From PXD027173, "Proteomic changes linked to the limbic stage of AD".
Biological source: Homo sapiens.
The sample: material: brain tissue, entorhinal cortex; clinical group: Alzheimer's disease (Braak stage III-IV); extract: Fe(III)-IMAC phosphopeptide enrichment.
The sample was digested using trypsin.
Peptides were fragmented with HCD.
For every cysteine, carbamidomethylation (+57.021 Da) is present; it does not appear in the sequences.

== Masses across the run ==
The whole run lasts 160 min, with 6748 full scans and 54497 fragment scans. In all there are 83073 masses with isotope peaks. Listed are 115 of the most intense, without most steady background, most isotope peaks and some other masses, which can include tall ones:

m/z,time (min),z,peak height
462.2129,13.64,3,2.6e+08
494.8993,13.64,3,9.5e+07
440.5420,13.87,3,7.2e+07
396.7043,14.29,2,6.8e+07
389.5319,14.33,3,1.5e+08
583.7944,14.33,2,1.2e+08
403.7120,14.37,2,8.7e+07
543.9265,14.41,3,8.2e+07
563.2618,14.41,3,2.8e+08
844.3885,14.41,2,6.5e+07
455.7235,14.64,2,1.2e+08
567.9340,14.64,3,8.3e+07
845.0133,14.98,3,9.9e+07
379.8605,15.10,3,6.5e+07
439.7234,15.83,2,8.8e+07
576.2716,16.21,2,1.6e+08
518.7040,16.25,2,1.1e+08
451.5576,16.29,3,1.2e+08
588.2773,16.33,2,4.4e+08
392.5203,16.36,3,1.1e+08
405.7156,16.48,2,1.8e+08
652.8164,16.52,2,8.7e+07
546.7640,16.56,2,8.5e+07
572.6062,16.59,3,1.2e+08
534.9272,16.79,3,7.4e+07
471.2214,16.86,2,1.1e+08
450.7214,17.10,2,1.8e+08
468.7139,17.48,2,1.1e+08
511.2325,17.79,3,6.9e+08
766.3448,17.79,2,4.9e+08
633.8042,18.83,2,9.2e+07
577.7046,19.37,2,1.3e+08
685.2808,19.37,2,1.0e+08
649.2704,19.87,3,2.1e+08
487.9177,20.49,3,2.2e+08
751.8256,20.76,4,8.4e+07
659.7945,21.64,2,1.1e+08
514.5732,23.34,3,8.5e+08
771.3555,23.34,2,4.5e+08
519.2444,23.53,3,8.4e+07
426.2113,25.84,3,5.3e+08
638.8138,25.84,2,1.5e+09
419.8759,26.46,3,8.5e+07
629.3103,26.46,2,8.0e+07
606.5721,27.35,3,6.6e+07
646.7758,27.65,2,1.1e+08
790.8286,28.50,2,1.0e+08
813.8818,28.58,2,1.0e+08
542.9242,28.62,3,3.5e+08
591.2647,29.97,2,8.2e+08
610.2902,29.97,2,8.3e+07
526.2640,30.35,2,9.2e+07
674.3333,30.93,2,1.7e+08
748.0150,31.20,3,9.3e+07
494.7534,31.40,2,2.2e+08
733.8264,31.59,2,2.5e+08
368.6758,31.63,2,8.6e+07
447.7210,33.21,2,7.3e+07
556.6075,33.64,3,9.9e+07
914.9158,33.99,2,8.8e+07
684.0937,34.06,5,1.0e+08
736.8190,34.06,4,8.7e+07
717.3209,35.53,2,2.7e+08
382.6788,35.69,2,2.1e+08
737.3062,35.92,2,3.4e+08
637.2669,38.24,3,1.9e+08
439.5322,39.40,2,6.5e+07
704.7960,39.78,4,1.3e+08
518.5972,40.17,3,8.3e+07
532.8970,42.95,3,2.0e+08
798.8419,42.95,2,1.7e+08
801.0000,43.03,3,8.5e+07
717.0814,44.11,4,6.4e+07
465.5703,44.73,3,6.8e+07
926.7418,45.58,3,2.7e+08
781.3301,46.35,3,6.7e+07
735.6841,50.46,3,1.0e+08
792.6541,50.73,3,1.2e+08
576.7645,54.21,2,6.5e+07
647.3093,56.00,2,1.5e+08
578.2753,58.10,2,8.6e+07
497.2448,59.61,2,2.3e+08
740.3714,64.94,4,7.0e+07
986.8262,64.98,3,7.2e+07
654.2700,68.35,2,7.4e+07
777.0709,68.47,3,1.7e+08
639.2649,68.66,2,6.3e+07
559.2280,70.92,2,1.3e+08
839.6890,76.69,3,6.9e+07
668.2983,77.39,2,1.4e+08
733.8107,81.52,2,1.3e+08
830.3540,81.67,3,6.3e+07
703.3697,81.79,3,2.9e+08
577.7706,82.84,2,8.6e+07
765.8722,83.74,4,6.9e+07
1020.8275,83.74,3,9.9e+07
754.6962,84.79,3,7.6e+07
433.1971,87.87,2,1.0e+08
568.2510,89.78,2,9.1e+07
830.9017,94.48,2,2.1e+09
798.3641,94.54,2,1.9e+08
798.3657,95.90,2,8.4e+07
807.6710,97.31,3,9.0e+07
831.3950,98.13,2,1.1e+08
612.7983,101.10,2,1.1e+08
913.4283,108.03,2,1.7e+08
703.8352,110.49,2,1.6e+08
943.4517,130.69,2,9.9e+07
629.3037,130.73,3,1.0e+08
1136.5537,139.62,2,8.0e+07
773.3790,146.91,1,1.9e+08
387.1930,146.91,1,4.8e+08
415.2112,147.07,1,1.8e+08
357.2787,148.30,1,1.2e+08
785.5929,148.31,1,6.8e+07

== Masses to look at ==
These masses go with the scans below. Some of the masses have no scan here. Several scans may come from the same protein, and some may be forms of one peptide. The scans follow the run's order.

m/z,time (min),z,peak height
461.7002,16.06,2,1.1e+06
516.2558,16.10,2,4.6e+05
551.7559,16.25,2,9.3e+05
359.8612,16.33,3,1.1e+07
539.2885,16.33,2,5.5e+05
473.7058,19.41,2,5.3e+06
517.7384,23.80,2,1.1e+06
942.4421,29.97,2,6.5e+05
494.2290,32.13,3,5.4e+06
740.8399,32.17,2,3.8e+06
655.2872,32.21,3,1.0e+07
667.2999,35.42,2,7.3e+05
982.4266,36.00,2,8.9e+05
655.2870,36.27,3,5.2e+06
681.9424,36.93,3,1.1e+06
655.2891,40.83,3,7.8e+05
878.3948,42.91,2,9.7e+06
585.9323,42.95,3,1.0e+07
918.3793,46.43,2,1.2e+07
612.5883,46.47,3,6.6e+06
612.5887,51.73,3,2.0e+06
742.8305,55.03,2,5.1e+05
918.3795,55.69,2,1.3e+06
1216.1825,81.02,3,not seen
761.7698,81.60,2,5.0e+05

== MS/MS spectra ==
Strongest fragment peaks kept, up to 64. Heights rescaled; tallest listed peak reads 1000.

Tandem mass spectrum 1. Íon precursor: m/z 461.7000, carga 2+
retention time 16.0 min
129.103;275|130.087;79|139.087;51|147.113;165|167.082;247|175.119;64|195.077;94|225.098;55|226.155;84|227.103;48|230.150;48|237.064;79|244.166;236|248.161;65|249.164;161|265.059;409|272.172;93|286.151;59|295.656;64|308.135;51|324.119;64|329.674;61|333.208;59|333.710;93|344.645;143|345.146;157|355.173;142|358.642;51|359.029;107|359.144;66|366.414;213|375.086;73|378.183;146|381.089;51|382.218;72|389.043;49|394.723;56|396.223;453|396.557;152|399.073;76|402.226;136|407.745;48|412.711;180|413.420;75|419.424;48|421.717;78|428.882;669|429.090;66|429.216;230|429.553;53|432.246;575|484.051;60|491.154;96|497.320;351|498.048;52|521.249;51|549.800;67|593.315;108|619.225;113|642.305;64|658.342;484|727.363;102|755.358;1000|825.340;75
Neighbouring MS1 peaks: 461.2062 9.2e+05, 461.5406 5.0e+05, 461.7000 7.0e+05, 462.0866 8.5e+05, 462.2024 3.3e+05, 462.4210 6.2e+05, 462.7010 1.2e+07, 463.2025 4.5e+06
Assignment: PS[+79.9663]PEPSTK
Reliability: secure, 99%
Source protein: Spectrin beta chain, non-erythrocytic 1 (SPTBN1, Q01082)
Matched peaks: 129.103 is y1-H2O, 130.087 is y1-NH3, 147.113 is y1, 167.082 is b2-H3PO4, 230.150 is y2-H2O, 237.064 is a2, 248.161 is y2, 265.059 is b2, 329.674 is y6++, 412.711 is precursor-H3PO4++, 432.246 is y4, 491.154 is b4, 658.342 is y6, 727.363 is y7-H3PO4, 825.340 is y7

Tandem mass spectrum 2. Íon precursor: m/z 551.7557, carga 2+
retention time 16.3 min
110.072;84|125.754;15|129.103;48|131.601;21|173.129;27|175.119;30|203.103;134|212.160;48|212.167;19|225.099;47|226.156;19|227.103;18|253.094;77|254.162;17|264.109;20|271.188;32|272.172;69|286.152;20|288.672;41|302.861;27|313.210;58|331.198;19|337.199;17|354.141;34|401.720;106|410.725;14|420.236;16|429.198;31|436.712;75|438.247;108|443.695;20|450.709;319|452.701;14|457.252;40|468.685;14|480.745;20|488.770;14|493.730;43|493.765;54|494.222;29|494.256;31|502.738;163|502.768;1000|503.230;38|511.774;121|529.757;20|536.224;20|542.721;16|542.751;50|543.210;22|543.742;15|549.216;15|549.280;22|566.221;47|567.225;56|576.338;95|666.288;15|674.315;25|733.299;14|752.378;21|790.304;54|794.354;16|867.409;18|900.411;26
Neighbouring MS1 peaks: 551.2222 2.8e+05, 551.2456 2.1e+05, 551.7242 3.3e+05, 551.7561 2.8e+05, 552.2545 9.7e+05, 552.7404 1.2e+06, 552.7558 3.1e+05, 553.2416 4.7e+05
Assignment: RRPPS[+79.9663]PEPS
Reliability: probable, 95%
Source protein: Spectrin beta chain, non-erythrocytic 1 (SPTBN1, Q01082)
Matched peaks: 203.103 is y2, 227.103 is int PE, 254.162 is b4++, 288.672 is b5-H3PO4++, 313.210 is b2, 337.199 is b6-H3PO4++, 401.720 is b7-H3PO4++, 429.198 is y4, 450.709 is b7++, 502.768 is precursor-H3PO4++, 542.751 is precursor-H2O++, 576.338 is b5-H3PO4, 674.315 is b5, 790.304 is y7, 900.411 is b7

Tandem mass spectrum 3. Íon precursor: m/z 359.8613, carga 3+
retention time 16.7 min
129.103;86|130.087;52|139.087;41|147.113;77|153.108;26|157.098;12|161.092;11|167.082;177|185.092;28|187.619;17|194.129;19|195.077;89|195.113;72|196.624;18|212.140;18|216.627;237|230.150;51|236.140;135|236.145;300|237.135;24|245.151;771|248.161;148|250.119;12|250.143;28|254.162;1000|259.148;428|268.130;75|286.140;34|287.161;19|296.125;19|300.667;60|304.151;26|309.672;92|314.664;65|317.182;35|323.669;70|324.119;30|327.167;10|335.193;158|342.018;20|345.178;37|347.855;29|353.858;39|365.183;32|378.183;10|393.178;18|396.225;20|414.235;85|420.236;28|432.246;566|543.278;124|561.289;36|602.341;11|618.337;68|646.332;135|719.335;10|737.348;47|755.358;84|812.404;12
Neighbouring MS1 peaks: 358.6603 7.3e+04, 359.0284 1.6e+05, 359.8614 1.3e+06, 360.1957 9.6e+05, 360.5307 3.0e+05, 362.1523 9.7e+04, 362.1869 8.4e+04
Against scan 1, this peptide measures about 155.18 Da heavier. Shared peaks include scan 1's y1, y2 and y4. Shifted by that mass: scan 1's b2 to 420.236 (b4 here), b4 to 646.332 (b6 here).
Assignment: RPPS[-18.0106]PEPSTK
Reliability: probable, 85%
Source protein: Spectrin beta chain, non-erythrocytic 1 (SPTBN1, Q01082)
Matched peaks: 129.103 is y1-H2O, 130.087 is y1-NH3, 139.087 is int PS[-18.0106]-CO, 147.113 is y1, 157.098 is int PS-CO, 167.082 is int PS[-18.0106], 185.092 is int PS, 195.113 is int PP, 216.627 is y4++, 230.150 is y2-H2O, 237.135 is b2-NH3, 248.161 is y2, 250.143 is b5-H2O++, 254.162 is b2, 259.148 is b5++, 268.130 is int PST-H2O, 286.140 is int PST, 296.125 is int S[-18.0106]PE, 314.664 is b6-H2O++, 317.182 is y3-H2O, 323.669 is b6++, 335.193 is y3, 353.858 is precursor-H2O+++, 393.178 is int PS[-18.0106]PE, 414.235 is y4-H2O, 420.236 is b4, 432.246 is y4, 543.278 is y5-H2O, 561.289 is y5, 618.337 is a6, 646.332 is b6, 812.404 is b8-H2O

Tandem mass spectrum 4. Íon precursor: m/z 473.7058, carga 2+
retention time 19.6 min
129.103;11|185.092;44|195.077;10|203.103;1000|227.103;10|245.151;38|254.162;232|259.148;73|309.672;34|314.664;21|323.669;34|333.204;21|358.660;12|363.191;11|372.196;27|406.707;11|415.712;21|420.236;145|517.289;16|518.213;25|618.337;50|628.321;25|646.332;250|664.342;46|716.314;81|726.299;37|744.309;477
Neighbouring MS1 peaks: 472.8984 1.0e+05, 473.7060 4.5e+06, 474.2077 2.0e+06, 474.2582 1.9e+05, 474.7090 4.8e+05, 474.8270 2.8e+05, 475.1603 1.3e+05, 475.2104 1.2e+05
Relative to scan 2, the neutral mass is about 156.10 Da lighter. Recurring here: scan 2's y2. Shifted by that mass: that scan's b5 to 518.213 (b4 here), b7 to 744.309 (b6 here).
Assignment: RPPS[+79.9663]PEPS
Reliability: secure, 99%
Source protein: Spectrin beta chain, non-erythrocytic 1 (SPTBN1, Q01082)
Matched peaks: 185.092 is y2-H2O, 203.103 is y2, 227.103 is int PE, 254.162 is b2, 259.148 is b5-H3PO4++, 323.669 is b6-H3PO4++, 333.204 is b3-H2O, 372.196 is b7-H3PO4++, 420.236 is b4-H3PO4, 517.289 is b5-H3PO4, 518.213 is b4, 646.332 is b6-H3PO4, 716.314 is a6, 726.299 is b6-H2O, 744.309 is b6

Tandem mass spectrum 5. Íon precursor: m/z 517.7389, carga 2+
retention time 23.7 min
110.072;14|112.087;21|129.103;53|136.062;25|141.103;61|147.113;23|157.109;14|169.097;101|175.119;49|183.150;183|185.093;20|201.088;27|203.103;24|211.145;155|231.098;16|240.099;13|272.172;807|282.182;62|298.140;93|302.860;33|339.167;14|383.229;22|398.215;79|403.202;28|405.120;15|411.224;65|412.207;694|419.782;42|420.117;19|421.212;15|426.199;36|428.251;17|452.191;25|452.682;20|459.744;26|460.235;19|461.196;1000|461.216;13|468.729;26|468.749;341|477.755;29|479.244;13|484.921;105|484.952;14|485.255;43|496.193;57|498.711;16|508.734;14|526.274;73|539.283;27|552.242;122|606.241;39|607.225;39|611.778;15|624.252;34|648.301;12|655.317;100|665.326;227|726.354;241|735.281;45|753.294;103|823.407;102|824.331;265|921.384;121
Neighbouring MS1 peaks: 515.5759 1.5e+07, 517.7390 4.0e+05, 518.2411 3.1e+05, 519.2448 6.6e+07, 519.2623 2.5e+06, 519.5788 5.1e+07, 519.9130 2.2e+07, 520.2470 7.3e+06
Assignment: LPAEQGS[+79.9663]PR
Reliability: secure, 99%
Source protein: Spectrin beta chain, non-erythrocytic 1 (SPTBN1, Q01082)
Matched peaks: 112.087 is imm R-NH3, 141.103 is int PA-CO, 157.109 is y1-H2O, 169.097 is int PA, 175.119 is y1, 183.150 is a2, 201.088 is int AE, 211.145 is b2, 272.172 is y2, 282.182 is b3, 298.140 is int PAE, 383.229 is a4, 398.215 is y4-H3PO4, 411.224 is b4, 412.207 is y8-H3PO4++, 426.199 is int PAEQ, 452.191 is y8-H2O++, 452.682 is y8-NH3++, 461.196 is y8++, 468.749 is precursor-H3PO4++, 496.193 is y4, 508.734 is precursor-H2O++, 526.274 is y5-H3PO4, 539.283 is b5, 606.241 is y5-H2O, 607.225 is y5-NH3, 624.252 is y5, 655.317 is y6-H3PO4, 665.326 is b7-H3PO4, 726.354 is y7-H3PO4, 735.281 is y6-H2O, 753.294 is y6, 823.407 is y8-H3PO4, 824.331 is y7, 921.384 is y8

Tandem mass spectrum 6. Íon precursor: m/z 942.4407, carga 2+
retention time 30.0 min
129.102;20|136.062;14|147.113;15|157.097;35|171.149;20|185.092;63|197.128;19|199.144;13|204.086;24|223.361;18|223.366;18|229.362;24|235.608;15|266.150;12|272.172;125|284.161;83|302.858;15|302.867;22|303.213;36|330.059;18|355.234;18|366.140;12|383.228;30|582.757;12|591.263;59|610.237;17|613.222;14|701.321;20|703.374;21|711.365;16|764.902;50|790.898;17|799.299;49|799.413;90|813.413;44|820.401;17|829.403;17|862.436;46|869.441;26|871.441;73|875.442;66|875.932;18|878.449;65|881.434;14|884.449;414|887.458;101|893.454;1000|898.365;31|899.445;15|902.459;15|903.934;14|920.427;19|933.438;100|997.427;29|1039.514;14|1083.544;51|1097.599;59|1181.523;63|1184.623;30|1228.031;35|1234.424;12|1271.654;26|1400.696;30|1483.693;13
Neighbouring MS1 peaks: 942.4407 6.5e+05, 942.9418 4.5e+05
Assignment: TSS[+79.9663]KESSPIPSPTSDRK
Reliability: probable, 85%
Also possible: T[+79.9663]SSKESSPIPSPTSDRK - outside chance, 10%
The doubt is over which residue is modified.
Source protein: Spectrin beta chain, non-erythrocytic 1 (SPTBN1, Q01082)
Matched peaks (best match): 129.102 is y1-H2O, 147.113 is y1, 157.097 is int SP-CO, 185.092 is int SP, 303.213 is y2, 591.263 is b11++, 613.222 is b5, 703.374 is y6, 764.902 is y14++, 799.413 is y15-H3PO4++, 820.401 is b16-H3PO4++, 869.441 is y8-H2O, 887.458 is y8, 893.454 is precursor-H3PO4++, 899.445 is b9-H3PO4, 933.438 is precursor-H2O++, 997.427 is b9, 1083.544 is b11-H3PO4, 1097.599 is y10, 1181.523 is b11, 1184.623 is y11, 1271.654 is y12, 1400.696 is y13, 1483.693 is b15-H3PO4

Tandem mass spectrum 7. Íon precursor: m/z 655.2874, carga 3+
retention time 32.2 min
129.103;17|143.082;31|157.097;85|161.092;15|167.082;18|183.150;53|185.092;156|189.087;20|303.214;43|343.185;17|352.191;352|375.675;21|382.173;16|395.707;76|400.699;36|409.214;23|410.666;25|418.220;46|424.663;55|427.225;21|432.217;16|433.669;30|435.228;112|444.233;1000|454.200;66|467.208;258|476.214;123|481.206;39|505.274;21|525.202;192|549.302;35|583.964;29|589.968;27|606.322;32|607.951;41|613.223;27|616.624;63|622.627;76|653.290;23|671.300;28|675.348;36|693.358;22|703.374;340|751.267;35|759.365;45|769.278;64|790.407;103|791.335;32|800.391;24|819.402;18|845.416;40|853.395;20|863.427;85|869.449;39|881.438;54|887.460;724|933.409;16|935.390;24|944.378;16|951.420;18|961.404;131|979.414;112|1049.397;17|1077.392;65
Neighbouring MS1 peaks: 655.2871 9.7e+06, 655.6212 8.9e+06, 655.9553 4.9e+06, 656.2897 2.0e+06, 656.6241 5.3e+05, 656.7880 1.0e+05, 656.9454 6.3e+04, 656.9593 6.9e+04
Relative to scan 6, the neutral mass is about 79.97 Da heavier. Recurring here: that scan's b5, y2, y6 and y8. Shifted by that mass: that scan's b9 to 1077.392.
Assignment: TSS[+79.9663]KESS[+79.9663]PIPSPTSDRK
Reliability: uncertain, 50%
Also possible: TSS[+79.9663]KES[+79.9663]SPIPSPTSDRK - outside chance, 15%; T[+79.9663]SSKESS[+79.9663]PIPSPTSDRK - outside chance, 10%; TSSKES[+79.9663]S[+79.9663]PIPSPTSDRK - outside chance, 5%
The doubt is over which residue is modified.
Source protein: Spectrin beta chain, non-erythrocytic 1 (SPTBN1, Q01082)
Matched peaks (best match): 129.103 is y1-H2O, 157.097 is int PS-CO, 161.092 is a2, 167.082 is int PS-H2O, 185.092 is int PS, 189.087 is b2, 303.214 is y2, 343.185 is y6-H2O++, 352.191 is y6++, 395.707 is y7++, 433.669 is b8-H3PO4++, 435.228 is y8-H2O++, 444.233 is y8++, 505.274 is y4, 549.302 is y10++, 606.322 is y5, 613.223 is b5, 622.627 is precursor-H3PO4+++, 703.374 is y6, 769.278 is b7-H3PO4, 790.407 is y7, 869.449 is y8-H2O, 887.460 is y8, 979.414 is b9-H3PO4, 1049.397 is a9, 1077.392 is b9

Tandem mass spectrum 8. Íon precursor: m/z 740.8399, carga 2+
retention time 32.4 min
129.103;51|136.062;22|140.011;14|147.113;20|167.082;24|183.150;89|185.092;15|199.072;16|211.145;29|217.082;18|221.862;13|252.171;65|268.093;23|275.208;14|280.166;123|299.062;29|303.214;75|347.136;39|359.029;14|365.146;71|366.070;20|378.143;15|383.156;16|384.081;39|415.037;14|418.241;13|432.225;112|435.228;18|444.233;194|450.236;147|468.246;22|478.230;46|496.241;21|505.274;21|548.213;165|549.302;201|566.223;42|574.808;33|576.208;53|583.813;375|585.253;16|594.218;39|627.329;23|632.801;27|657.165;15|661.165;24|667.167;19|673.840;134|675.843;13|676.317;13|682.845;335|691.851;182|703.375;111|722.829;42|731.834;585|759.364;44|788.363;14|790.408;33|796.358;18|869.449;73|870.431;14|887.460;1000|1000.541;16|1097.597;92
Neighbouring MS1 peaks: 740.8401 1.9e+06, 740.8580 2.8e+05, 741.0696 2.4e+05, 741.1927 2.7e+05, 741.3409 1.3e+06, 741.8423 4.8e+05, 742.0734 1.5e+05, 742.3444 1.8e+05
Against scan 6, the neutral mass is about 403.20 Da lighter. Shared peaks include scan 6's y1, y2, y6, y8 and y10. Moved by the same mass: scan 6's b9 to 594.218 (b5 here).
Assignment: ESS[+79.9663]PIPSPTSDRK
Reliability: secure, 99%
Source protein: Spectrin beta chain, non-erythrocytic 1 (SPTBN1, Q01082)
Matched peaks: 129.103 is y1-H2O, 147.113 is y1, 167.082 is int PS-H2O, 183.150 is int PI-CO, 185.092 is int PS, 199.072 is b2-H2O, 211.145 is int PI, 217.082 is b2, 303.214 is y2, 366.070 is b3-H2O, 378.143 is int S[+79.9663]PI, 383.156 is b4-H3PO4, 384.081 is b3, 418.241 is y3, 435.228 is y8-H2O++, 444.233 is y8++, 496.241 is b5-H3PO4, 505.274 is y4, 549.302 is y10++, 566.223 is a5, 576.208 is b5-H2O, 583.813 is y11-H3PO4++, 585.253 is int PSPTSD, 594.218 is b5, 627.329 is y12-H3PO4++, 632.801 is y11++, 676.317 is y12++, 691.851 is precursor-H3PO4++, 703.375 is y6, 731.834 is precursor-H2O++, 790.408 is y7, 869.449 is y8-H2O, 870.431 is y8-NH3, 887.460 is y8, 1000.541 is y9, 1097.597 is y10

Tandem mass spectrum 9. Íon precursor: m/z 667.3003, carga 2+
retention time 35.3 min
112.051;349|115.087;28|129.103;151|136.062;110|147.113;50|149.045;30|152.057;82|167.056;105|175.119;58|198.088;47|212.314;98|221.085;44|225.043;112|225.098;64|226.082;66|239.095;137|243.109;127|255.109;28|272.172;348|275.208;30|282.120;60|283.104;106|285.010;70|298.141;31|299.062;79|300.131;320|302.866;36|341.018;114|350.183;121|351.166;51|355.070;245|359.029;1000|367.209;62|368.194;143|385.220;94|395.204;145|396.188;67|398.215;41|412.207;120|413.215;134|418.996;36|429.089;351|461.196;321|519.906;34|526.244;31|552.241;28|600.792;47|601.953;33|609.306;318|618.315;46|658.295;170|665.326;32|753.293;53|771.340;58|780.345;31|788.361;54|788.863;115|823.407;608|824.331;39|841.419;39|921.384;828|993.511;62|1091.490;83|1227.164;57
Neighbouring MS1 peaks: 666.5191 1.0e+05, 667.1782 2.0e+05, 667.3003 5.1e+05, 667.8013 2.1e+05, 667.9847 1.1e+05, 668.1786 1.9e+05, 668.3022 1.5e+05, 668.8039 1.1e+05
Relative to scan 5, this peptide measures about 299.12 Da heavier. The peaks in common include scan 5's y1, y2, y6, y7, y8 and y8++.
Assignment: QNGLPAEQGS[+79.9663]PR
Reliability: secure, 99%
Source protein: Spectrin beta chain, non-erythrocytic 1 (SPTBN1, Q01082)
Matched peaks: 175.119 is y1, 225.098 is b2-H2O, 226.082 is b2-NH3, 243.109 is b2, 272.172 is y2, 282.120 is b3-H2O, 283.104 is b3-NH3, 298.141 is int PAE, 300.131 is b3, 385.220 is a4, 395.204 is b4-H2O, 396.188 is b4-NH3, 398.215 is y4-H3PO4, 412.207 is y8-H3PO4++, 413.215 is b4, 461.196 is y8++, 618.315 is precursor-H3PO4++, 658.295 is precursor-H2O++, 753.293 is y6, 823.407 is y8-H3PO4, 824.331 is y7, 921.384 is y8, 993.511 is y10-H3PO4, 1091.490 is y10

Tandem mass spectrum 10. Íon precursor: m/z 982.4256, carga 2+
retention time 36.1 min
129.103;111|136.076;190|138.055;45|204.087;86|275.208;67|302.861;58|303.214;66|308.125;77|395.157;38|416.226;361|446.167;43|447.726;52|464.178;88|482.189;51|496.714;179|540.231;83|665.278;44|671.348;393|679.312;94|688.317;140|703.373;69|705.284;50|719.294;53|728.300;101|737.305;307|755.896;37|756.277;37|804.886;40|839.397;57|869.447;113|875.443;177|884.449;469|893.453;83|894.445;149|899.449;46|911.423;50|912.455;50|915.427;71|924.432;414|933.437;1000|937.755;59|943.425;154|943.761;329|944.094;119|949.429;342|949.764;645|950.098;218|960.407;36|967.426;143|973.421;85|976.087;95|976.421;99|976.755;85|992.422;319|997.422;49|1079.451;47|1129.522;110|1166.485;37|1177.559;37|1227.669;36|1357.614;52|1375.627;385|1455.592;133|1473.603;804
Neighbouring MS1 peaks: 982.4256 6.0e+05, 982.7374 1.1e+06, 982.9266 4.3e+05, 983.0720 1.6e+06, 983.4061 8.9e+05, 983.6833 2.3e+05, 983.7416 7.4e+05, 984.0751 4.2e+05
Assignment: TSS[+79.9663]KESSPIPS[+79.9663]PTSDRK
Reliability: uncertain, 40%
Also possible: T[+79.9663]SSKESSPIPS[+79.9663]PTSDRK - uncertain, 40%
The doubt is over which residue is modified.
Source protein: Spectrin beta chain, non-erythrocytic 1 (SPTBN1, Q01082), if the peptide is right
Matched peaks (best match): 129.103 is y1-H2O, 303.214 is y2, 703.373 is y6, 755.896 is y14-H3PO4++, 804.886 is y14++, 839.397 is y15-H3PO4++, 869.447 is y8-H3PO4, 899.449 is b9-H3PO4, 933.437 is precursor-H3PO4++, 967.426 is y8, 973.421 is precursor-H2O++, 997.422 is b9, 1177.559 is y10

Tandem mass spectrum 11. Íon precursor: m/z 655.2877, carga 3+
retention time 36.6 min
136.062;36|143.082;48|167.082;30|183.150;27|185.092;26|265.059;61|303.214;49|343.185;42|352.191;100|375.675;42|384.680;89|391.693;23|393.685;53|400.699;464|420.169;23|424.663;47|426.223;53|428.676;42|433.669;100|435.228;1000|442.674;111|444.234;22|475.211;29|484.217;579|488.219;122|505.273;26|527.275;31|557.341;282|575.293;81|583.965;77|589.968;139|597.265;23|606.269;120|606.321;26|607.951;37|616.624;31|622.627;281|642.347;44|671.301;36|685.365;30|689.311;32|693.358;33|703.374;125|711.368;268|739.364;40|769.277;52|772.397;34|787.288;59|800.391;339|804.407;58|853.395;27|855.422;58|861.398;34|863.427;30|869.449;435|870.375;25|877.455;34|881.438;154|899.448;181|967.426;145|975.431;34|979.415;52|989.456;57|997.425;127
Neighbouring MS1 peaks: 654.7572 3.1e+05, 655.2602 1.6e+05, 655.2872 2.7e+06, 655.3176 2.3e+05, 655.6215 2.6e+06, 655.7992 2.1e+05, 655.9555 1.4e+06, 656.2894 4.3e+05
Assignment: T[+79.9663]SSKESSPIPS[+79.9663]PTSDRK
Reliability: uncertain, 45%
Also possible: TSSKESS[+79.9663]PIPS[+79.9663]PTSDRK - outside chance, 20%; TS[+79.9663]SKESSPIPS[+79.9663]PTSDRK - outside chance, 15%; TSS[+79.9663]KESSPIPS[+79.9663]PTSDRK - outside chance, 10%
The doubt is over which residue is modified.
Source protein: Spectrin beta chain, non-erythrocytic 1 (SPTBN1, Q01082)
Matched peaks (best match): 167.082 is int SP-H2O, 185.092 is int SP, 265.059 is int PS[+79.9663], 303.214 is y2, 343.185 is y6-H2O++, 352.191 is y6++, 393.685 is b8-H3PO4++, 433.669 is b8-H2O++, 435.228 is y8-H3PO4++, 442.674 is b8++, 475.211 is y8-H2O++, 484.217 is y8++, 505.273 is y4, 606.321 is y5, 622.627 is precursor-H3PO4+++, 685.365 is y6-H2O, 689.311 is b7-H3PO4, 703.374 is y6, 769.277 is b7-H2O, 772.397 is y7-H3PO4, 787.288 is b7, 869.449 is y8-H3PO4, 870.375 is y7, 899.448 is b9-H3PO4, 967.426 is y8, 979.415 is b9-H2O, 997.425 is b9

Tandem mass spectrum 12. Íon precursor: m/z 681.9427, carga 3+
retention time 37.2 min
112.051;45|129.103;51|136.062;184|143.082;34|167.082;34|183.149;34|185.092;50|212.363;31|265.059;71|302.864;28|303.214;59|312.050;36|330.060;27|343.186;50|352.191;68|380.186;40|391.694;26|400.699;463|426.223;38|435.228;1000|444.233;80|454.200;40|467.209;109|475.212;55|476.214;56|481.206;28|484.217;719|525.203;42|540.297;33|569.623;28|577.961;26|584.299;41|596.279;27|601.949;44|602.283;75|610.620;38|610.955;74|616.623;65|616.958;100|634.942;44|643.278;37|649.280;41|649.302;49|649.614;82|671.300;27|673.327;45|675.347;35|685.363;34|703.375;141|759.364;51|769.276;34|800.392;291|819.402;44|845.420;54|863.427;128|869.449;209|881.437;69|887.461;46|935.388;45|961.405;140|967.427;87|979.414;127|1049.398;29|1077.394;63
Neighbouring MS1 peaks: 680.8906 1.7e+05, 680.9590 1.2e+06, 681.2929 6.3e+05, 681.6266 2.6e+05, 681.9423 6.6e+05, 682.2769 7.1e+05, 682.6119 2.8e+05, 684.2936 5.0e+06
Assignment: T[+79.9663]SSKESS[+79.9663]PIPS[+79.9663]PTSDRK
Reliability: outside chance, 35%
Also possible: TS[+79.9663]SKESS[+79.9663]PIPS[+79.9663]PTSDRK - outside chance, 15%; TSSKES[+79.9663]S[+79.9663]PIPS[+79.9663]PTSDRK - outside chance, 15%; TSS[+79.9663]KESS[+79.9663]PIPS[+79.9663]PTSDRK - outside chance, 10%
The doubt is over which residue is modified.
Source protein: Spectrin beta chain, non-erythrocytic 1 (SPTBN1, Q01082), if the peptide is right
Matched peaks (best match): 129.103 is y1-H2O, 265.059 is int S[+79.9663]P, 303.214 is y2, 343.186 is y6-H2O++, 352.191 is y6++, 435.228 is y8-H3PO4++, 475.212 is y8-H2O++, 484.217 is y8++, 540.297 is y10-H3PO4++, 602.283 is b6-H3PO4, 649.280 is precursor-H3PO4+++, 649.614 is precursor-H3PO4+++ isotope, 685.363 is y6-H2O, 703.375 is y6, 769.276 is b7-H3PO4, 869.449 is y8-H3PO4, 967.427 is y8, 979.414 is b9-H3PO4, 1049.398 is a9, 1077.394 is b9

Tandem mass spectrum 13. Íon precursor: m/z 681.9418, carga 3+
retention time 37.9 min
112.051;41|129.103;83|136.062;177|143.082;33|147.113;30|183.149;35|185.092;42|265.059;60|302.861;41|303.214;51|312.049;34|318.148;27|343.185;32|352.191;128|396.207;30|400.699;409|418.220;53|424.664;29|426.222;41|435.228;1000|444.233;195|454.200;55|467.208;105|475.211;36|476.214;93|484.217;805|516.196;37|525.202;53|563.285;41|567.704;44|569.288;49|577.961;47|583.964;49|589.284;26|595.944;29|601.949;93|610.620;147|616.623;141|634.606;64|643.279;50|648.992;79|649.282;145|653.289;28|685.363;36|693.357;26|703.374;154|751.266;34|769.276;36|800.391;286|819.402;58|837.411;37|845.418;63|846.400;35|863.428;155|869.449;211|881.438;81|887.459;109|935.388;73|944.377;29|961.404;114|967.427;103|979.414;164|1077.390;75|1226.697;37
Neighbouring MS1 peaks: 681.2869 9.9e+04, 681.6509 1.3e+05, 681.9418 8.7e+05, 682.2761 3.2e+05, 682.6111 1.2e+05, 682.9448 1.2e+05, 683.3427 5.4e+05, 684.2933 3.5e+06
Assignment: T[+79.9663]SSKESS[+79.9663]PIPS[+79.9663]PTSDRK
Reliability: outside chance, 25%
Also possible: TS[+79.9663]SKESS[+79.9663]PIPS[+79.9663]PTSDRK - outside chance, 10%; T[+79.9663]SSKES[+79.9663]SPIPS[+79.9663]PTSDRK - outside chance, 10%; T[+79.9663]S[+79.9663]SKESSPIPS[+79.9663]PTSDRK - outside chance, 10%
The doubt is over which residue is modified.
Source protein: Spectrin beta chain, non-erythrocytic 1 (SPTBN1, Q01082), if the peptide is right
Matched peaks (best match): 129.103 is y1-H2O, 147.113 is y1, 265.059 is int S[+79.9663]P, 303.214 is y2, 343.185 is y6-H2O++, 352.191 is y6++, 435.228 is y8-H3PO4++, 475.211 is y8-H2O++, 484.217 is y8++, 589.284 is y10++, 649.282 is precursor-H3PO4+++, 685.363 is y6-H2O, 703.374 is y6, 769.276 is b7-H3PO4, 869.449 is y8-H3PO4, 967.427 is y8, 979.414 is b9-H3PO4, 1077.390 is b9

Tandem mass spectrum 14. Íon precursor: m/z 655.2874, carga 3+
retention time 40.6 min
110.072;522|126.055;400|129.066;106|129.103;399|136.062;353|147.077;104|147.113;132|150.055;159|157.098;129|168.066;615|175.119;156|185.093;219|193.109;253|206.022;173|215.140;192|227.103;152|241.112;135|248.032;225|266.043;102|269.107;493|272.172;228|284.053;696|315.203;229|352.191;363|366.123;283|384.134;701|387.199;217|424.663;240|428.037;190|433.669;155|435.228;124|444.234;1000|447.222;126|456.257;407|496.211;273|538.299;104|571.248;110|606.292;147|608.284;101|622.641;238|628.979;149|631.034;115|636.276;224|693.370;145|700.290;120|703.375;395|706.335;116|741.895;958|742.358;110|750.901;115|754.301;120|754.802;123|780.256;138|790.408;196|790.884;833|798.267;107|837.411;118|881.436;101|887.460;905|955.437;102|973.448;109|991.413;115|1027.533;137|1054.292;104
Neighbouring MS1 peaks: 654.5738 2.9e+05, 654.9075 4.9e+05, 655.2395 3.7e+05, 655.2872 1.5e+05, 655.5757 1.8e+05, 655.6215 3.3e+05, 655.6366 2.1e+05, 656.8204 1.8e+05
Assignment: TS[+79.9663]SKESS[+79.9663]PIPSPTSDRK
Reliability: outside chance, 20%
Also possible: T[+79.9663]SSKESS[+79.9663]PIPSPTSDRK - outside chance, 15%; TSSKES[+79.9663]S[+79.9663]PIPSPTSDRK - outside chance, 15%; TSS[+79.9663]KESS[+79.9663]PIPSPTSDRK - outside chance, 10%
The doubt is over which residue is modified.
Source protein: Spectrin beta chain, non-erythrocytic 1 (SPTBN1, Q01082), if the peptide is right
Matched peaks (best match): 129.103 is y1-H2O, 147.113 is y1, 352.191 is y6++, 433.669 is b8-H3PO4++, 435.228 is y8-H2O++, 444.234 is y8++, 703.375 is y6, 790.408 is y7, 887.460 is y8

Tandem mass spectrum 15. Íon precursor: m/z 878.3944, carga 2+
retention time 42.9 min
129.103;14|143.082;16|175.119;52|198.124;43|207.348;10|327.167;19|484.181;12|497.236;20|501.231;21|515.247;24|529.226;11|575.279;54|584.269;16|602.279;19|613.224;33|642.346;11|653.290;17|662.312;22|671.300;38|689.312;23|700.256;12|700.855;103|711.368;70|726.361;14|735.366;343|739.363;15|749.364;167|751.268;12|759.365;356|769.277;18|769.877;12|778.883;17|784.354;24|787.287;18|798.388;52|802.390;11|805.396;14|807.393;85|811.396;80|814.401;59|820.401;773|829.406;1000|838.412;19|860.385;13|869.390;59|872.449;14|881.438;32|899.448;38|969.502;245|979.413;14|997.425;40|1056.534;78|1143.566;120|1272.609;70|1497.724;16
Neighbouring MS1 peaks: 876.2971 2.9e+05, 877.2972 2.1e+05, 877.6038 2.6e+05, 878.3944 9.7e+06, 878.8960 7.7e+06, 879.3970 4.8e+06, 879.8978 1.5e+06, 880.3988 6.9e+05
Against scan 6, the neutral mass is about 128.09 Da lighter. Recurring here: scan 6's b5 and b9. Moved by the same mass: scan 6's y2 to 175.119 (y1 here), y6 to 575.279 (y5 here), y8 to 759.365 (y7 here), y10 to 969.502 (y9 here), y11 to 1056.534 (y10 here).
Assignment: TSS[+79.9663]KESSPIPSPTSDR
Reliability: secure, 99%
Source protein: Spectrin beta chain, non-erythrocytic 1 (SPTBN1, Q01082)
Matched peaks: 175.119 is y1, 484.181 is b4, 515.247 is b5-H3PO4, 575.279 is y5, 602.279 is b6-H3PO4, 613.224 is b5, 662.312 is y6, 689.312 is b7-H3PO4, 700.256 is b6, 700.855 is y13++, 735.366 is y14-H3PO4++, 759.365 is y7, 769.277 is b7-H2O, 778.883 is y15-H3PO4++, 784.354 is y14++, 787.287 is b7, 829.406 is precursor-H3PO4++, 869.390 is precursor-H2O++, 872.449 is y8, 899.448 is b9-H3PO4, 969.502 is y9, 979.413 is b9-H2O, 997.425 is b9, 1056.534 is y10, 1143.566 is y11, 1272.609 is y12

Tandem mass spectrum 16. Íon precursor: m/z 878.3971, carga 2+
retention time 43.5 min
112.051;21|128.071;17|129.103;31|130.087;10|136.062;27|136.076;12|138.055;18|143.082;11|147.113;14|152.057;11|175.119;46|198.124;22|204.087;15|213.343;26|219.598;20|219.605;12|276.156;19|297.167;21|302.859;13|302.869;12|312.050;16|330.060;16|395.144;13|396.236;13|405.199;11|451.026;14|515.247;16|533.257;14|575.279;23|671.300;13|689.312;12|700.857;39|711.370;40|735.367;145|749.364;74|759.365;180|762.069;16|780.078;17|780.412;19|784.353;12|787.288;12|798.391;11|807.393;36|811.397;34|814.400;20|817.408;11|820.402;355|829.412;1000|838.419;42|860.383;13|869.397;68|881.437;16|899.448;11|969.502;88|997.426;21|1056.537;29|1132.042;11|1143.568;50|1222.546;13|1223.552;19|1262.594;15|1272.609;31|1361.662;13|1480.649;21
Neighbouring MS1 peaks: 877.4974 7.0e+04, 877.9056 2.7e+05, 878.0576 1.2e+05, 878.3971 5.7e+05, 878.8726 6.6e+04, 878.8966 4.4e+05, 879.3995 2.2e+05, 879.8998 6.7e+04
Same precursor as scan 15. Shared peaks include that scan's y5, y7, y9, y10, y11, y12, y13++ and y14++.
Assignment: TSS[+79.9663]KESSPIPSPTSDR
Reliability: probable, 95%
Source protein: Spectrin beta chain, non-erythrocytic 1 (SPTBN1, Q01082)
Matched peaks: 175.119 is y1, 515.247 is b5-H3PO4, 575.279 is y5, 689.312 is b7-H3PO4, 700.857 is y13++, 735.367 is y14-H3PO4++, 759.365 is y7, 784.353 is y14++, 787.288 is b7, 829.412 is precursor-H3PO4++, 869.397 is precursor-H2O++, 899.448 is b9-H3PO4, 969.502 is y9, 997.426 is b9, 1056.537 is y10, 1143.568 is y11, 1272.609 is y12

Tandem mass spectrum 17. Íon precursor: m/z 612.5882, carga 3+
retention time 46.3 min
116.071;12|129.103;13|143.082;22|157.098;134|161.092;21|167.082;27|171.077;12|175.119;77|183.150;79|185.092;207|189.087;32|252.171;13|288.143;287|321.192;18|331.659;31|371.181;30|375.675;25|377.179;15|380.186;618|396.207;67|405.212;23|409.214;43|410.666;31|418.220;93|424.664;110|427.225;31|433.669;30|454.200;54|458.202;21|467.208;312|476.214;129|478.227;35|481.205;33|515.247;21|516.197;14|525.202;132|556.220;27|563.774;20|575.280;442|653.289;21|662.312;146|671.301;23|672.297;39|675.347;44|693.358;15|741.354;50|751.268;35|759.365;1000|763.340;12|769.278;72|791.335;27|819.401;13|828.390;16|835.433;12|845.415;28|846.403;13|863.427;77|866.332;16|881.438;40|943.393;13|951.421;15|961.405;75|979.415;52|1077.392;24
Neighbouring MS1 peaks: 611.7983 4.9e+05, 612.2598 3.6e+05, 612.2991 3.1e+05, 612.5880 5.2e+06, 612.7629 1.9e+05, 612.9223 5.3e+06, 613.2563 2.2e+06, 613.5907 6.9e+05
Assignment: TSSKES[+79.9663]S[+79.9663]PIPSPTSDR
Reliability: uncertain, 40%
Also possible: TSS[+79.9663]KESS[+79.9663]PIPSPTSDR - outside chance, 30%; TSS[+79.9663]KES[+79.9663]SPIPSPTSDR - outside chance, 10%; TS[+79.9663]SKESS[+79.9663]PIPSPTSDR - outside chance, 10%
The doubt is over which residue is modified.
Source protein: Spectrin beta chain, non-erythrocytic 1 (SPTBN1, Q01082)
Matched peaks (best match): 157.098 is int PS-CO, 161.092 is a2, 167.082 is int PS-H2O, 171.077 is b2-H2O, 175.119 is y1, 185.092 is int PS, 189.087 is b2, 288.143 is y5++, 331.659 is y6++, 371.181 is y7-H2O++, 377.179 is y3, 380.186 is y7++, 433.669 is b8-H3PO4++, 478.227 is y4, 515.247 is b5-H2O, 575.280 is y5, 662.312 is y6, 741.354 is y7-H2O, 759.365 is y7, 769.278 is b7-H3PO4, 866.332 is b8-H3PO4, 979.415 is b9-H3PO4, 1077.392 is b9

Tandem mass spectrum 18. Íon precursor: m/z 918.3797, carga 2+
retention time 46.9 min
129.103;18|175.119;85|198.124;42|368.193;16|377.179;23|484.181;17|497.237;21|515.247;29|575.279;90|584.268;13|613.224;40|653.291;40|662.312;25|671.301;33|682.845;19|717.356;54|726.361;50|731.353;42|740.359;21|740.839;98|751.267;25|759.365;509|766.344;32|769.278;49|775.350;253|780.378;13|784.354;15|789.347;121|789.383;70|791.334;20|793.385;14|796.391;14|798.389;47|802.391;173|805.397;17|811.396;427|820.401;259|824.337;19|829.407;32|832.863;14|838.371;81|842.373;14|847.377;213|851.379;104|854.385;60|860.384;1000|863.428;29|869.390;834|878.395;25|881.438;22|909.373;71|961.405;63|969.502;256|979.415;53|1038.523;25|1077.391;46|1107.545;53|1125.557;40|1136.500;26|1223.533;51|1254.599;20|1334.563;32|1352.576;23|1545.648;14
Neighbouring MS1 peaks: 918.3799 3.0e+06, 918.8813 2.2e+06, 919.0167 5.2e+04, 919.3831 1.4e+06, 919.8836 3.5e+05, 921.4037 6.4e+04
Compared with scan 16, the neutral mass is about 79.97 Da heavier. Shared peaks include that scan's y1, y5, y7 and y9. Moved by the same mass, divided by the ion's charge: scan 16's b9 to 1077.391, y10 to 1136.500, y11 to 1223.533, y12 to 1352.576, y13++ to 740.839.
Assignment: TSS[+79.9663]KESS[+79.9663]PIPSPTSDR
Reliability: favoured, 80%
Also possible: T[+79.9663]SSKESS[+79.9663]PIPSPTSDR - outside chance, 10%; TS[+79.9663]SKESS[+79.9663]PIPSPTSDR - outside chance, 5%
The doubt is over which residue is modified.
Source protein: Spectrin beta chain, non-erythrocytic 1 (SPTBN1, Q01082)
Matched peaks (best match): 175.119 is y1, 377.179 is y3, 484.181 is b4, 515.247 is b5-H3PO4, 575.279 is y5, 613.224 is b5, 662.312 is y6, 740.839 is y13++, 759.365 is y7, 769.278 is b7-H3PO4, 775.350 is y14-H3PO4++, 824.337 is y14++, 869.390 is precursor-H3PO4++, 909.373 is precursor-H2O++, 969.502 is y9, 979.415 is b9-H3PO4, 1038.523 is y10-H3PO4, 1077.391 is b9, 1125.557 is y11-H3PO4, 1136.500 is y10, 1223.533 is y11, 1254.599 is y12-H3PO4, 1334.563 is y12-H2O, 1352.576 is y12

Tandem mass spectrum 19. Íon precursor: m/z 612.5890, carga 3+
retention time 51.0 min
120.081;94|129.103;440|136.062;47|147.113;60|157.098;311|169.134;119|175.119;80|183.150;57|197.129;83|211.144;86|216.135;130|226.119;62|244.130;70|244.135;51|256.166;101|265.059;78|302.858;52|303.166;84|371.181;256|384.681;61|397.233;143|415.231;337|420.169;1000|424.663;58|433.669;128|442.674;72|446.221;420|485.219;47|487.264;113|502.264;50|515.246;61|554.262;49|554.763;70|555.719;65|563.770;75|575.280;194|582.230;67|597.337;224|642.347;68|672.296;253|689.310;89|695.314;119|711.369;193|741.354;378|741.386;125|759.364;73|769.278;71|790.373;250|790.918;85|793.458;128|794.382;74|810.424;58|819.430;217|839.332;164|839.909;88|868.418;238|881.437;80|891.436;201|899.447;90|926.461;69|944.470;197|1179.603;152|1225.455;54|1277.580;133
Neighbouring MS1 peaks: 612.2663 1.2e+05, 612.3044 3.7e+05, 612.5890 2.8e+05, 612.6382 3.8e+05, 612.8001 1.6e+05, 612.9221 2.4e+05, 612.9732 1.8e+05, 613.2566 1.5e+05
Assignment: TSSKESS[+79.9663]PIPS[+79.9663]PTSDR
Reliability: outside chance, 30%
Also possible: TS[+79.9663]SKESSPIPS[+79.9663]PTSDR - outside chance, 20%; T[+79.9663]SSKESSPIPS[+79.9663]PTSDR - outside chance, 15%; TSS[+79.9663]KESSPIPS[+79.9663]PTSDR - outside chance, 15%
The doubt is over which residue is modified.
Source protein: Spectrin beta chain, non-erythrocytic 1 (SPTBN1, Q01082), if the peptide is right
Matched peaks (best match): 175.119 is y1, 303.166 is int SSK, 371.181 is y7-H3PO4++, 420.169 is y7++, 433.669 is b8-H2O++, 442.674 is b8++, 515.246 is b5-H2O, 575.280 is y5, 689.310 is b7-H3PO4, 741.354 is y7-H3PO4, 769.278 is b7-H2O, 839.332 is y7, 899.447 is b9-H3PO4

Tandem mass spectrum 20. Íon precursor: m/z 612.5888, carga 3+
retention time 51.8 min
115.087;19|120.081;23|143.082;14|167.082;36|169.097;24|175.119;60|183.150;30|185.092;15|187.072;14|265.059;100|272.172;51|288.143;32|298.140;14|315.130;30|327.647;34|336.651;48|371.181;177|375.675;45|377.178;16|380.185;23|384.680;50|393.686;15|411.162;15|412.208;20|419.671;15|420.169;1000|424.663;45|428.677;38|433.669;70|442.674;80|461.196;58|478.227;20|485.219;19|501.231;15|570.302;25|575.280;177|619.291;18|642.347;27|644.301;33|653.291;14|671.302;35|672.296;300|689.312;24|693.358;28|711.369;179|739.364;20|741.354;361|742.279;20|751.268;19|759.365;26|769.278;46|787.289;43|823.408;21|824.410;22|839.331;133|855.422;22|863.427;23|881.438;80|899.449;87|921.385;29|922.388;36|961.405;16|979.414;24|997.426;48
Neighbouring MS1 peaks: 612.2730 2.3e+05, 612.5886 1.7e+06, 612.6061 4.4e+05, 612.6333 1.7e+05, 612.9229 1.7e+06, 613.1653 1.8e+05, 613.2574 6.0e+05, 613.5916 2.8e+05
Assignment: TSSKESS[+79.9663]PIPS[+79.9663]PTSDR
Reliability: outside chance, 25%
Also possible: T[+79.9663]SSKESSPIPS[+79.9663]PTSDR - outside chance, 25%; TS[+79.9663]SKESSPIPS[+79.9663]PTSDR - outside chance, 20%; TSS[+79.9663]KESSPIPS[+79.9663]PTSDR - outside chance, 15%
The doubt is over which residue is modified.
Source protein: Spectrin beta chain, non-erythrocytic 1 (SPTBN1, Q01082)
Matched peaks (best match): 175.119 is y1, 265.059 is int S[+79.9663]P, 288.143 is y5++, 371.181 is y7-H3PO4++, 377.178 is y3, 393.686 is b8-H3PO4++, 411.162 is y7-H2O++, 420.169 is y7++, 433.669 is b8-H2O++, 442.674 is b8++, 461.196 is y4-NH3, 478.227 is y4, 575.280 is y5, 644.301 is y6-H3PO4, 689.312 is b7-H3PO4, 741.354 is y7-H3PO4, 742.279 is y6, 769.278 is b7-H2O, 787.289 is b7, 839.331 is y7, 899.449 is b9-H3PO4, 979.414 is b9-H2O, 997.426 is b9

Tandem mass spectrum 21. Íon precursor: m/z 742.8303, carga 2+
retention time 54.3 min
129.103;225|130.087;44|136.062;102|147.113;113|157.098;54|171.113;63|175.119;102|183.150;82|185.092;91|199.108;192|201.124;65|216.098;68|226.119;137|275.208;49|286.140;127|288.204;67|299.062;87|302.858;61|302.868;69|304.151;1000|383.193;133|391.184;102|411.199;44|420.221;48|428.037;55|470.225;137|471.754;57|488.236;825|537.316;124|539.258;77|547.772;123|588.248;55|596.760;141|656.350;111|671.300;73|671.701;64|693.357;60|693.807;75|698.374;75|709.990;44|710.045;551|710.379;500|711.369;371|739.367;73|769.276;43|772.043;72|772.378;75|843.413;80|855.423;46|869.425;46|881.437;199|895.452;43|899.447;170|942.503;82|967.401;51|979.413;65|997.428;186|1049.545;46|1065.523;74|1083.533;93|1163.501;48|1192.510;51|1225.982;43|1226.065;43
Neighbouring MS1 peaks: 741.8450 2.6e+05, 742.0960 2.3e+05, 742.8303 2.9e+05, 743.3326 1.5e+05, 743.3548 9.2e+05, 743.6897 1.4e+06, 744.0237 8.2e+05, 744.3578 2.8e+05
Assignment: TSSKESS[+79.9663]PIPSPTS
Reliability: outside chance, 35%
Also possible: TS[+79.9663]SKESSPIPSPTS - outside chance, 15%; TSSKES[+79.9663]SPIPSPTS - outside chance, 15%; TSS[+79.9663]KESSPIPSPTS - outside chance, 10%
The doubt is over which residue is modified.
Source protein: Spectrin beta chain, non-erythrocytic 1 (SPTBN1, Q01082), if the peptide is right
Matched peaks (best match): 286.140 is y3-H2O, 304.151 is y3, 383.193 is int PSPT, 391.184 is y4, 470.225 is y5-H2O, 488.236 is y5, 596.760 is y11-NH3++, 698.374 is y7, 769.276 is b7-H2O, 899.447 is b9-H3PO4, 979.413 is b9-H2O, 997.428 is b9, 1083.533 is b11-H3PO4, 1163.501 is b11-H2O, 1192.510 is y11-NH3

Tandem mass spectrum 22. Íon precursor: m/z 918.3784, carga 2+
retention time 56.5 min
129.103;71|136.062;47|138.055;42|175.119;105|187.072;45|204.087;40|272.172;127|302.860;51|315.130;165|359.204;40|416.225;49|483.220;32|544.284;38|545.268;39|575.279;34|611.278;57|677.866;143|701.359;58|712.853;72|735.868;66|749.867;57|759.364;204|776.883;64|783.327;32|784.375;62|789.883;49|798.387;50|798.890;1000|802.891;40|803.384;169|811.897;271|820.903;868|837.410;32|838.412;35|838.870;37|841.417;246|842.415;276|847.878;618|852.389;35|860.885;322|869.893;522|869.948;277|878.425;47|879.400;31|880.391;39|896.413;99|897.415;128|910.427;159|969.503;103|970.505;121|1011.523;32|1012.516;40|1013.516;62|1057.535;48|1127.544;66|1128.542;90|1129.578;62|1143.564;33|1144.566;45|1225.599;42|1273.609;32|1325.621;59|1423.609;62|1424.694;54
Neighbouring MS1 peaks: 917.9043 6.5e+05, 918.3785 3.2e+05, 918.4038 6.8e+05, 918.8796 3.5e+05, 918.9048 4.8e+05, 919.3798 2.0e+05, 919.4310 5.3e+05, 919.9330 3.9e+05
Assignment: T[+79.9663]SS[+79.9663]KESSPIPSPTSDR
Reliability: outside chance, 20%
Also possible: T[+79.9663]SSKES[+79.9663]SPIPSPTSDR - outside chance, 20%; T[+79.9663]SSKESS[+79.9663]PIPSPTSDR - outside chance, 15%; T[+79.9663]S[+79.9663]SKESSPIPSPTSDR - outside chance, 10%
The doubt is over which residue is modified.
Source protein: Spectrin beta chain, non-erythrocytic 1 (SPTBN1, Q01082), if the peptide is right
Matched peaks (best match): 175.119 is y1, 575.279 is y5, 759.364 is y7, 969.503 is y9, 970.505 is y9 isotope, 1143.564 is y11, 1144.566 is y11 isotope

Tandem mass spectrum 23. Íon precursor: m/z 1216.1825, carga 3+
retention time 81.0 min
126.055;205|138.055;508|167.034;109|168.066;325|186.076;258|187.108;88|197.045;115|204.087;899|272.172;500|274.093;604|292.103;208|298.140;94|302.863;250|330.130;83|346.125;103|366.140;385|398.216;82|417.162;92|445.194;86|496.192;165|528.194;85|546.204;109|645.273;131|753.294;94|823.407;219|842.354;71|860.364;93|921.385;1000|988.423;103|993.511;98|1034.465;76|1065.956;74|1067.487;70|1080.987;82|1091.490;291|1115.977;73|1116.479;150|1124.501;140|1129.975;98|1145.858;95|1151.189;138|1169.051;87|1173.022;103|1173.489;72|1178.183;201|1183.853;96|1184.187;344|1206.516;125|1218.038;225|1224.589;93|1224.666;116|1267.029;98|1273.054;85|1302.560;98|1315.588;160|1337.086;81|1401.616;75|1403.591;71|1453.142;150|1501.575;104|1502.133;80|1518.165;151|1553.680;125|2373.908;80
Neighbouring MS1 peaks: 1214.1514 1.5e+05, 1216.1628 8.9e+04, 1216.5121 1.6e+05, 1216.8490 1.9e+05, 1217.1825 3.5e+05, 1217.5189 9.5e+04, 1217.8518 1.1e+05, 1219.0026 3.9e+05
Compared with scan 9, the neutral mass is about 2312.94 Da heavier. The peaks in common include scan 9's y2, y6, y8 and y10.
Assignment: VSEEAESQQQWDTSKGEQVS[+79.9663]QNGLPAEQGS[+79.9663]PR
Reliability: favoured, 70%
Also possible: VSEEAESQQQWDTS[+79.9663]KGEQVSQNGLPAEQGS[+79.9663]PR - outside chance, 15%
The doubt is over which residue is modified.
Source protein: Spectrin beta chain, non-erythrocytic 1 (SPTBN1, Q01082)
Matched peaks (best match): 187.108 is b2, 272.172 is y2, 298.140 is b3-H2O, 330.130 is int EEA, 346.125 is int SEE, 398.216 is y4-H3PO4, 417.162 is int SEEA, 445.194 is b4, 496.192 is y4, 645.273 is b6, 753.294 is y6, 823.407 is y8-H3PO4, 842.354 is b8-H2O, 860.364 is b8, 921.385 is y8, 988.423 is b9, 993.511 is y10-H3PO4, 1034.465 is y9, 1091.490 is y10, 1116.479 is b10, 1302.560 is b11, 1315.588 is y12-H2O, 1403.591 is b25-NH3++

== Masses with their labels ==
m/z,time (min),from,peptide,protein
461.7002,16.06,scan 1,PS[+79.9663]PEPSTK,SPTBN1
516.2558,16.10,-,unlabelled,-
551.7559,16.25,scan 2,RRPPS[+79.9663]PEPS,SPTBN1
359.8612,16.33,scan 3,RPPS[-18.0106]PEPSTK,SPTBN1
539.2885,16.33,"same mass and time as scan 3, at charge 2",RPPS[-18.0106]PEPSTK,SPTBN1
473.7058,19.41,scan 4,RPPS[+79.9663]PEPS,SPTBN1
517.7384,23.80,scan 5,LPAEQGS[+79.9663]PR,SPTBN1
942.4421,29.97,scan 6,TSS[+79.9663]KESSPIPSPTSDRK (site uncertain),SPTBN1
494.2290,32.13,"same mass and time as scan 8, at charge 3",ESS[+79.9663]PIPSPTSDRK,SPTBN1
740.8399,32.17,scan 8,ESS[+79.9663]PIPSPTSDRK,SPTBN1
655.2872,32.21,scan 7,TSS[+79.9663]KESS[+79.9663]PIPSPTSDRK (site uncertain),SPTBN1
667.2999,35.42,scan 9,QNGLPAEQGS[+79.9663]PR,SPTBN1
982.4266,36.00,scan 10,TSS[+79.9663]KESSPIPS[+79.9663]PTSDRK (only a guess),"SPTBN1, if the peptide is right"
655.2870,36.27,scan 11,T[+79.9663]SSKESSPIPS[+79.9663]PTSDRK (site uncertain),SPTBN1
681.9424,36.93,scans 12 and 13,T[+79.9663]SSKESS[+79.9663]PIPS[+79.9663]PTSDRK (only a guess),"SPTBN1, if the peptide is right"
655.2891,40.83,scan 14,TS[+79.9663]SKESS[+79.9663]PIPSPTSDRK (only a guess),"SPTBN1, if the peptide is right"
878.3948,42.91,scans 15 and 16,TSS[+79.9663]KESSPIPSPTSDR,SPTBN1
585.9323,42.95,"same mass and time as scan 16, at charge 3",TSS[+79.9663]KESSPIPSPTSDR,SPTBN1
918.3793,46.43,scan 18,TSS[+79.9663]KESS[+79.9663]PIPSPTSDR (site uncertain),SPTBN1
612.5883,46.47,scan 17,TSSKES[+79.9663]S[+79.9663]PIPSPTSDR (site uncertain),SPTBN1
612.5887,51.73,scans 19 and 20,TSSKESS[+79.9663]PIPS[+79.9663]PTSDR (only a guess),"SPTBN1, if the peptide is right"
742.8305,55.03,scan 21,TSSKESS[+79.9663]PIPSPTS (only a guess),"SPTBN1, if the peptide is right"
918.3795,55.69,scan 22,T[+79.9663]SS[+79.9663]KESSPIPSPTSDR (only a guess),"SPTBN1, if the peptide is right"
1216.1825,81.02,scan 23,VSEEAESQQQWDTSKGEQVS[+79.9663]QNGLPAEQGS[+79.9663]PR (site uncertain),SPTBN1
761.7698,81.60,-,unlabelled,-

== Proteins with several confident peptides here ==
- Scans 1, 2, 3, 4, 5, 6, 7, 8, 9, 11, 15, 16, 17, 18, 20 and 23: 10 peptides of Spectrin beta chain, non-erythrocytic 1 (SPTBN1, Q01082). These scans cover residues 2098-2140 and 2159-2175 of its 2364 residues. Scans 10, 12, 13, 14, 19, 21 and 22 may belong here too.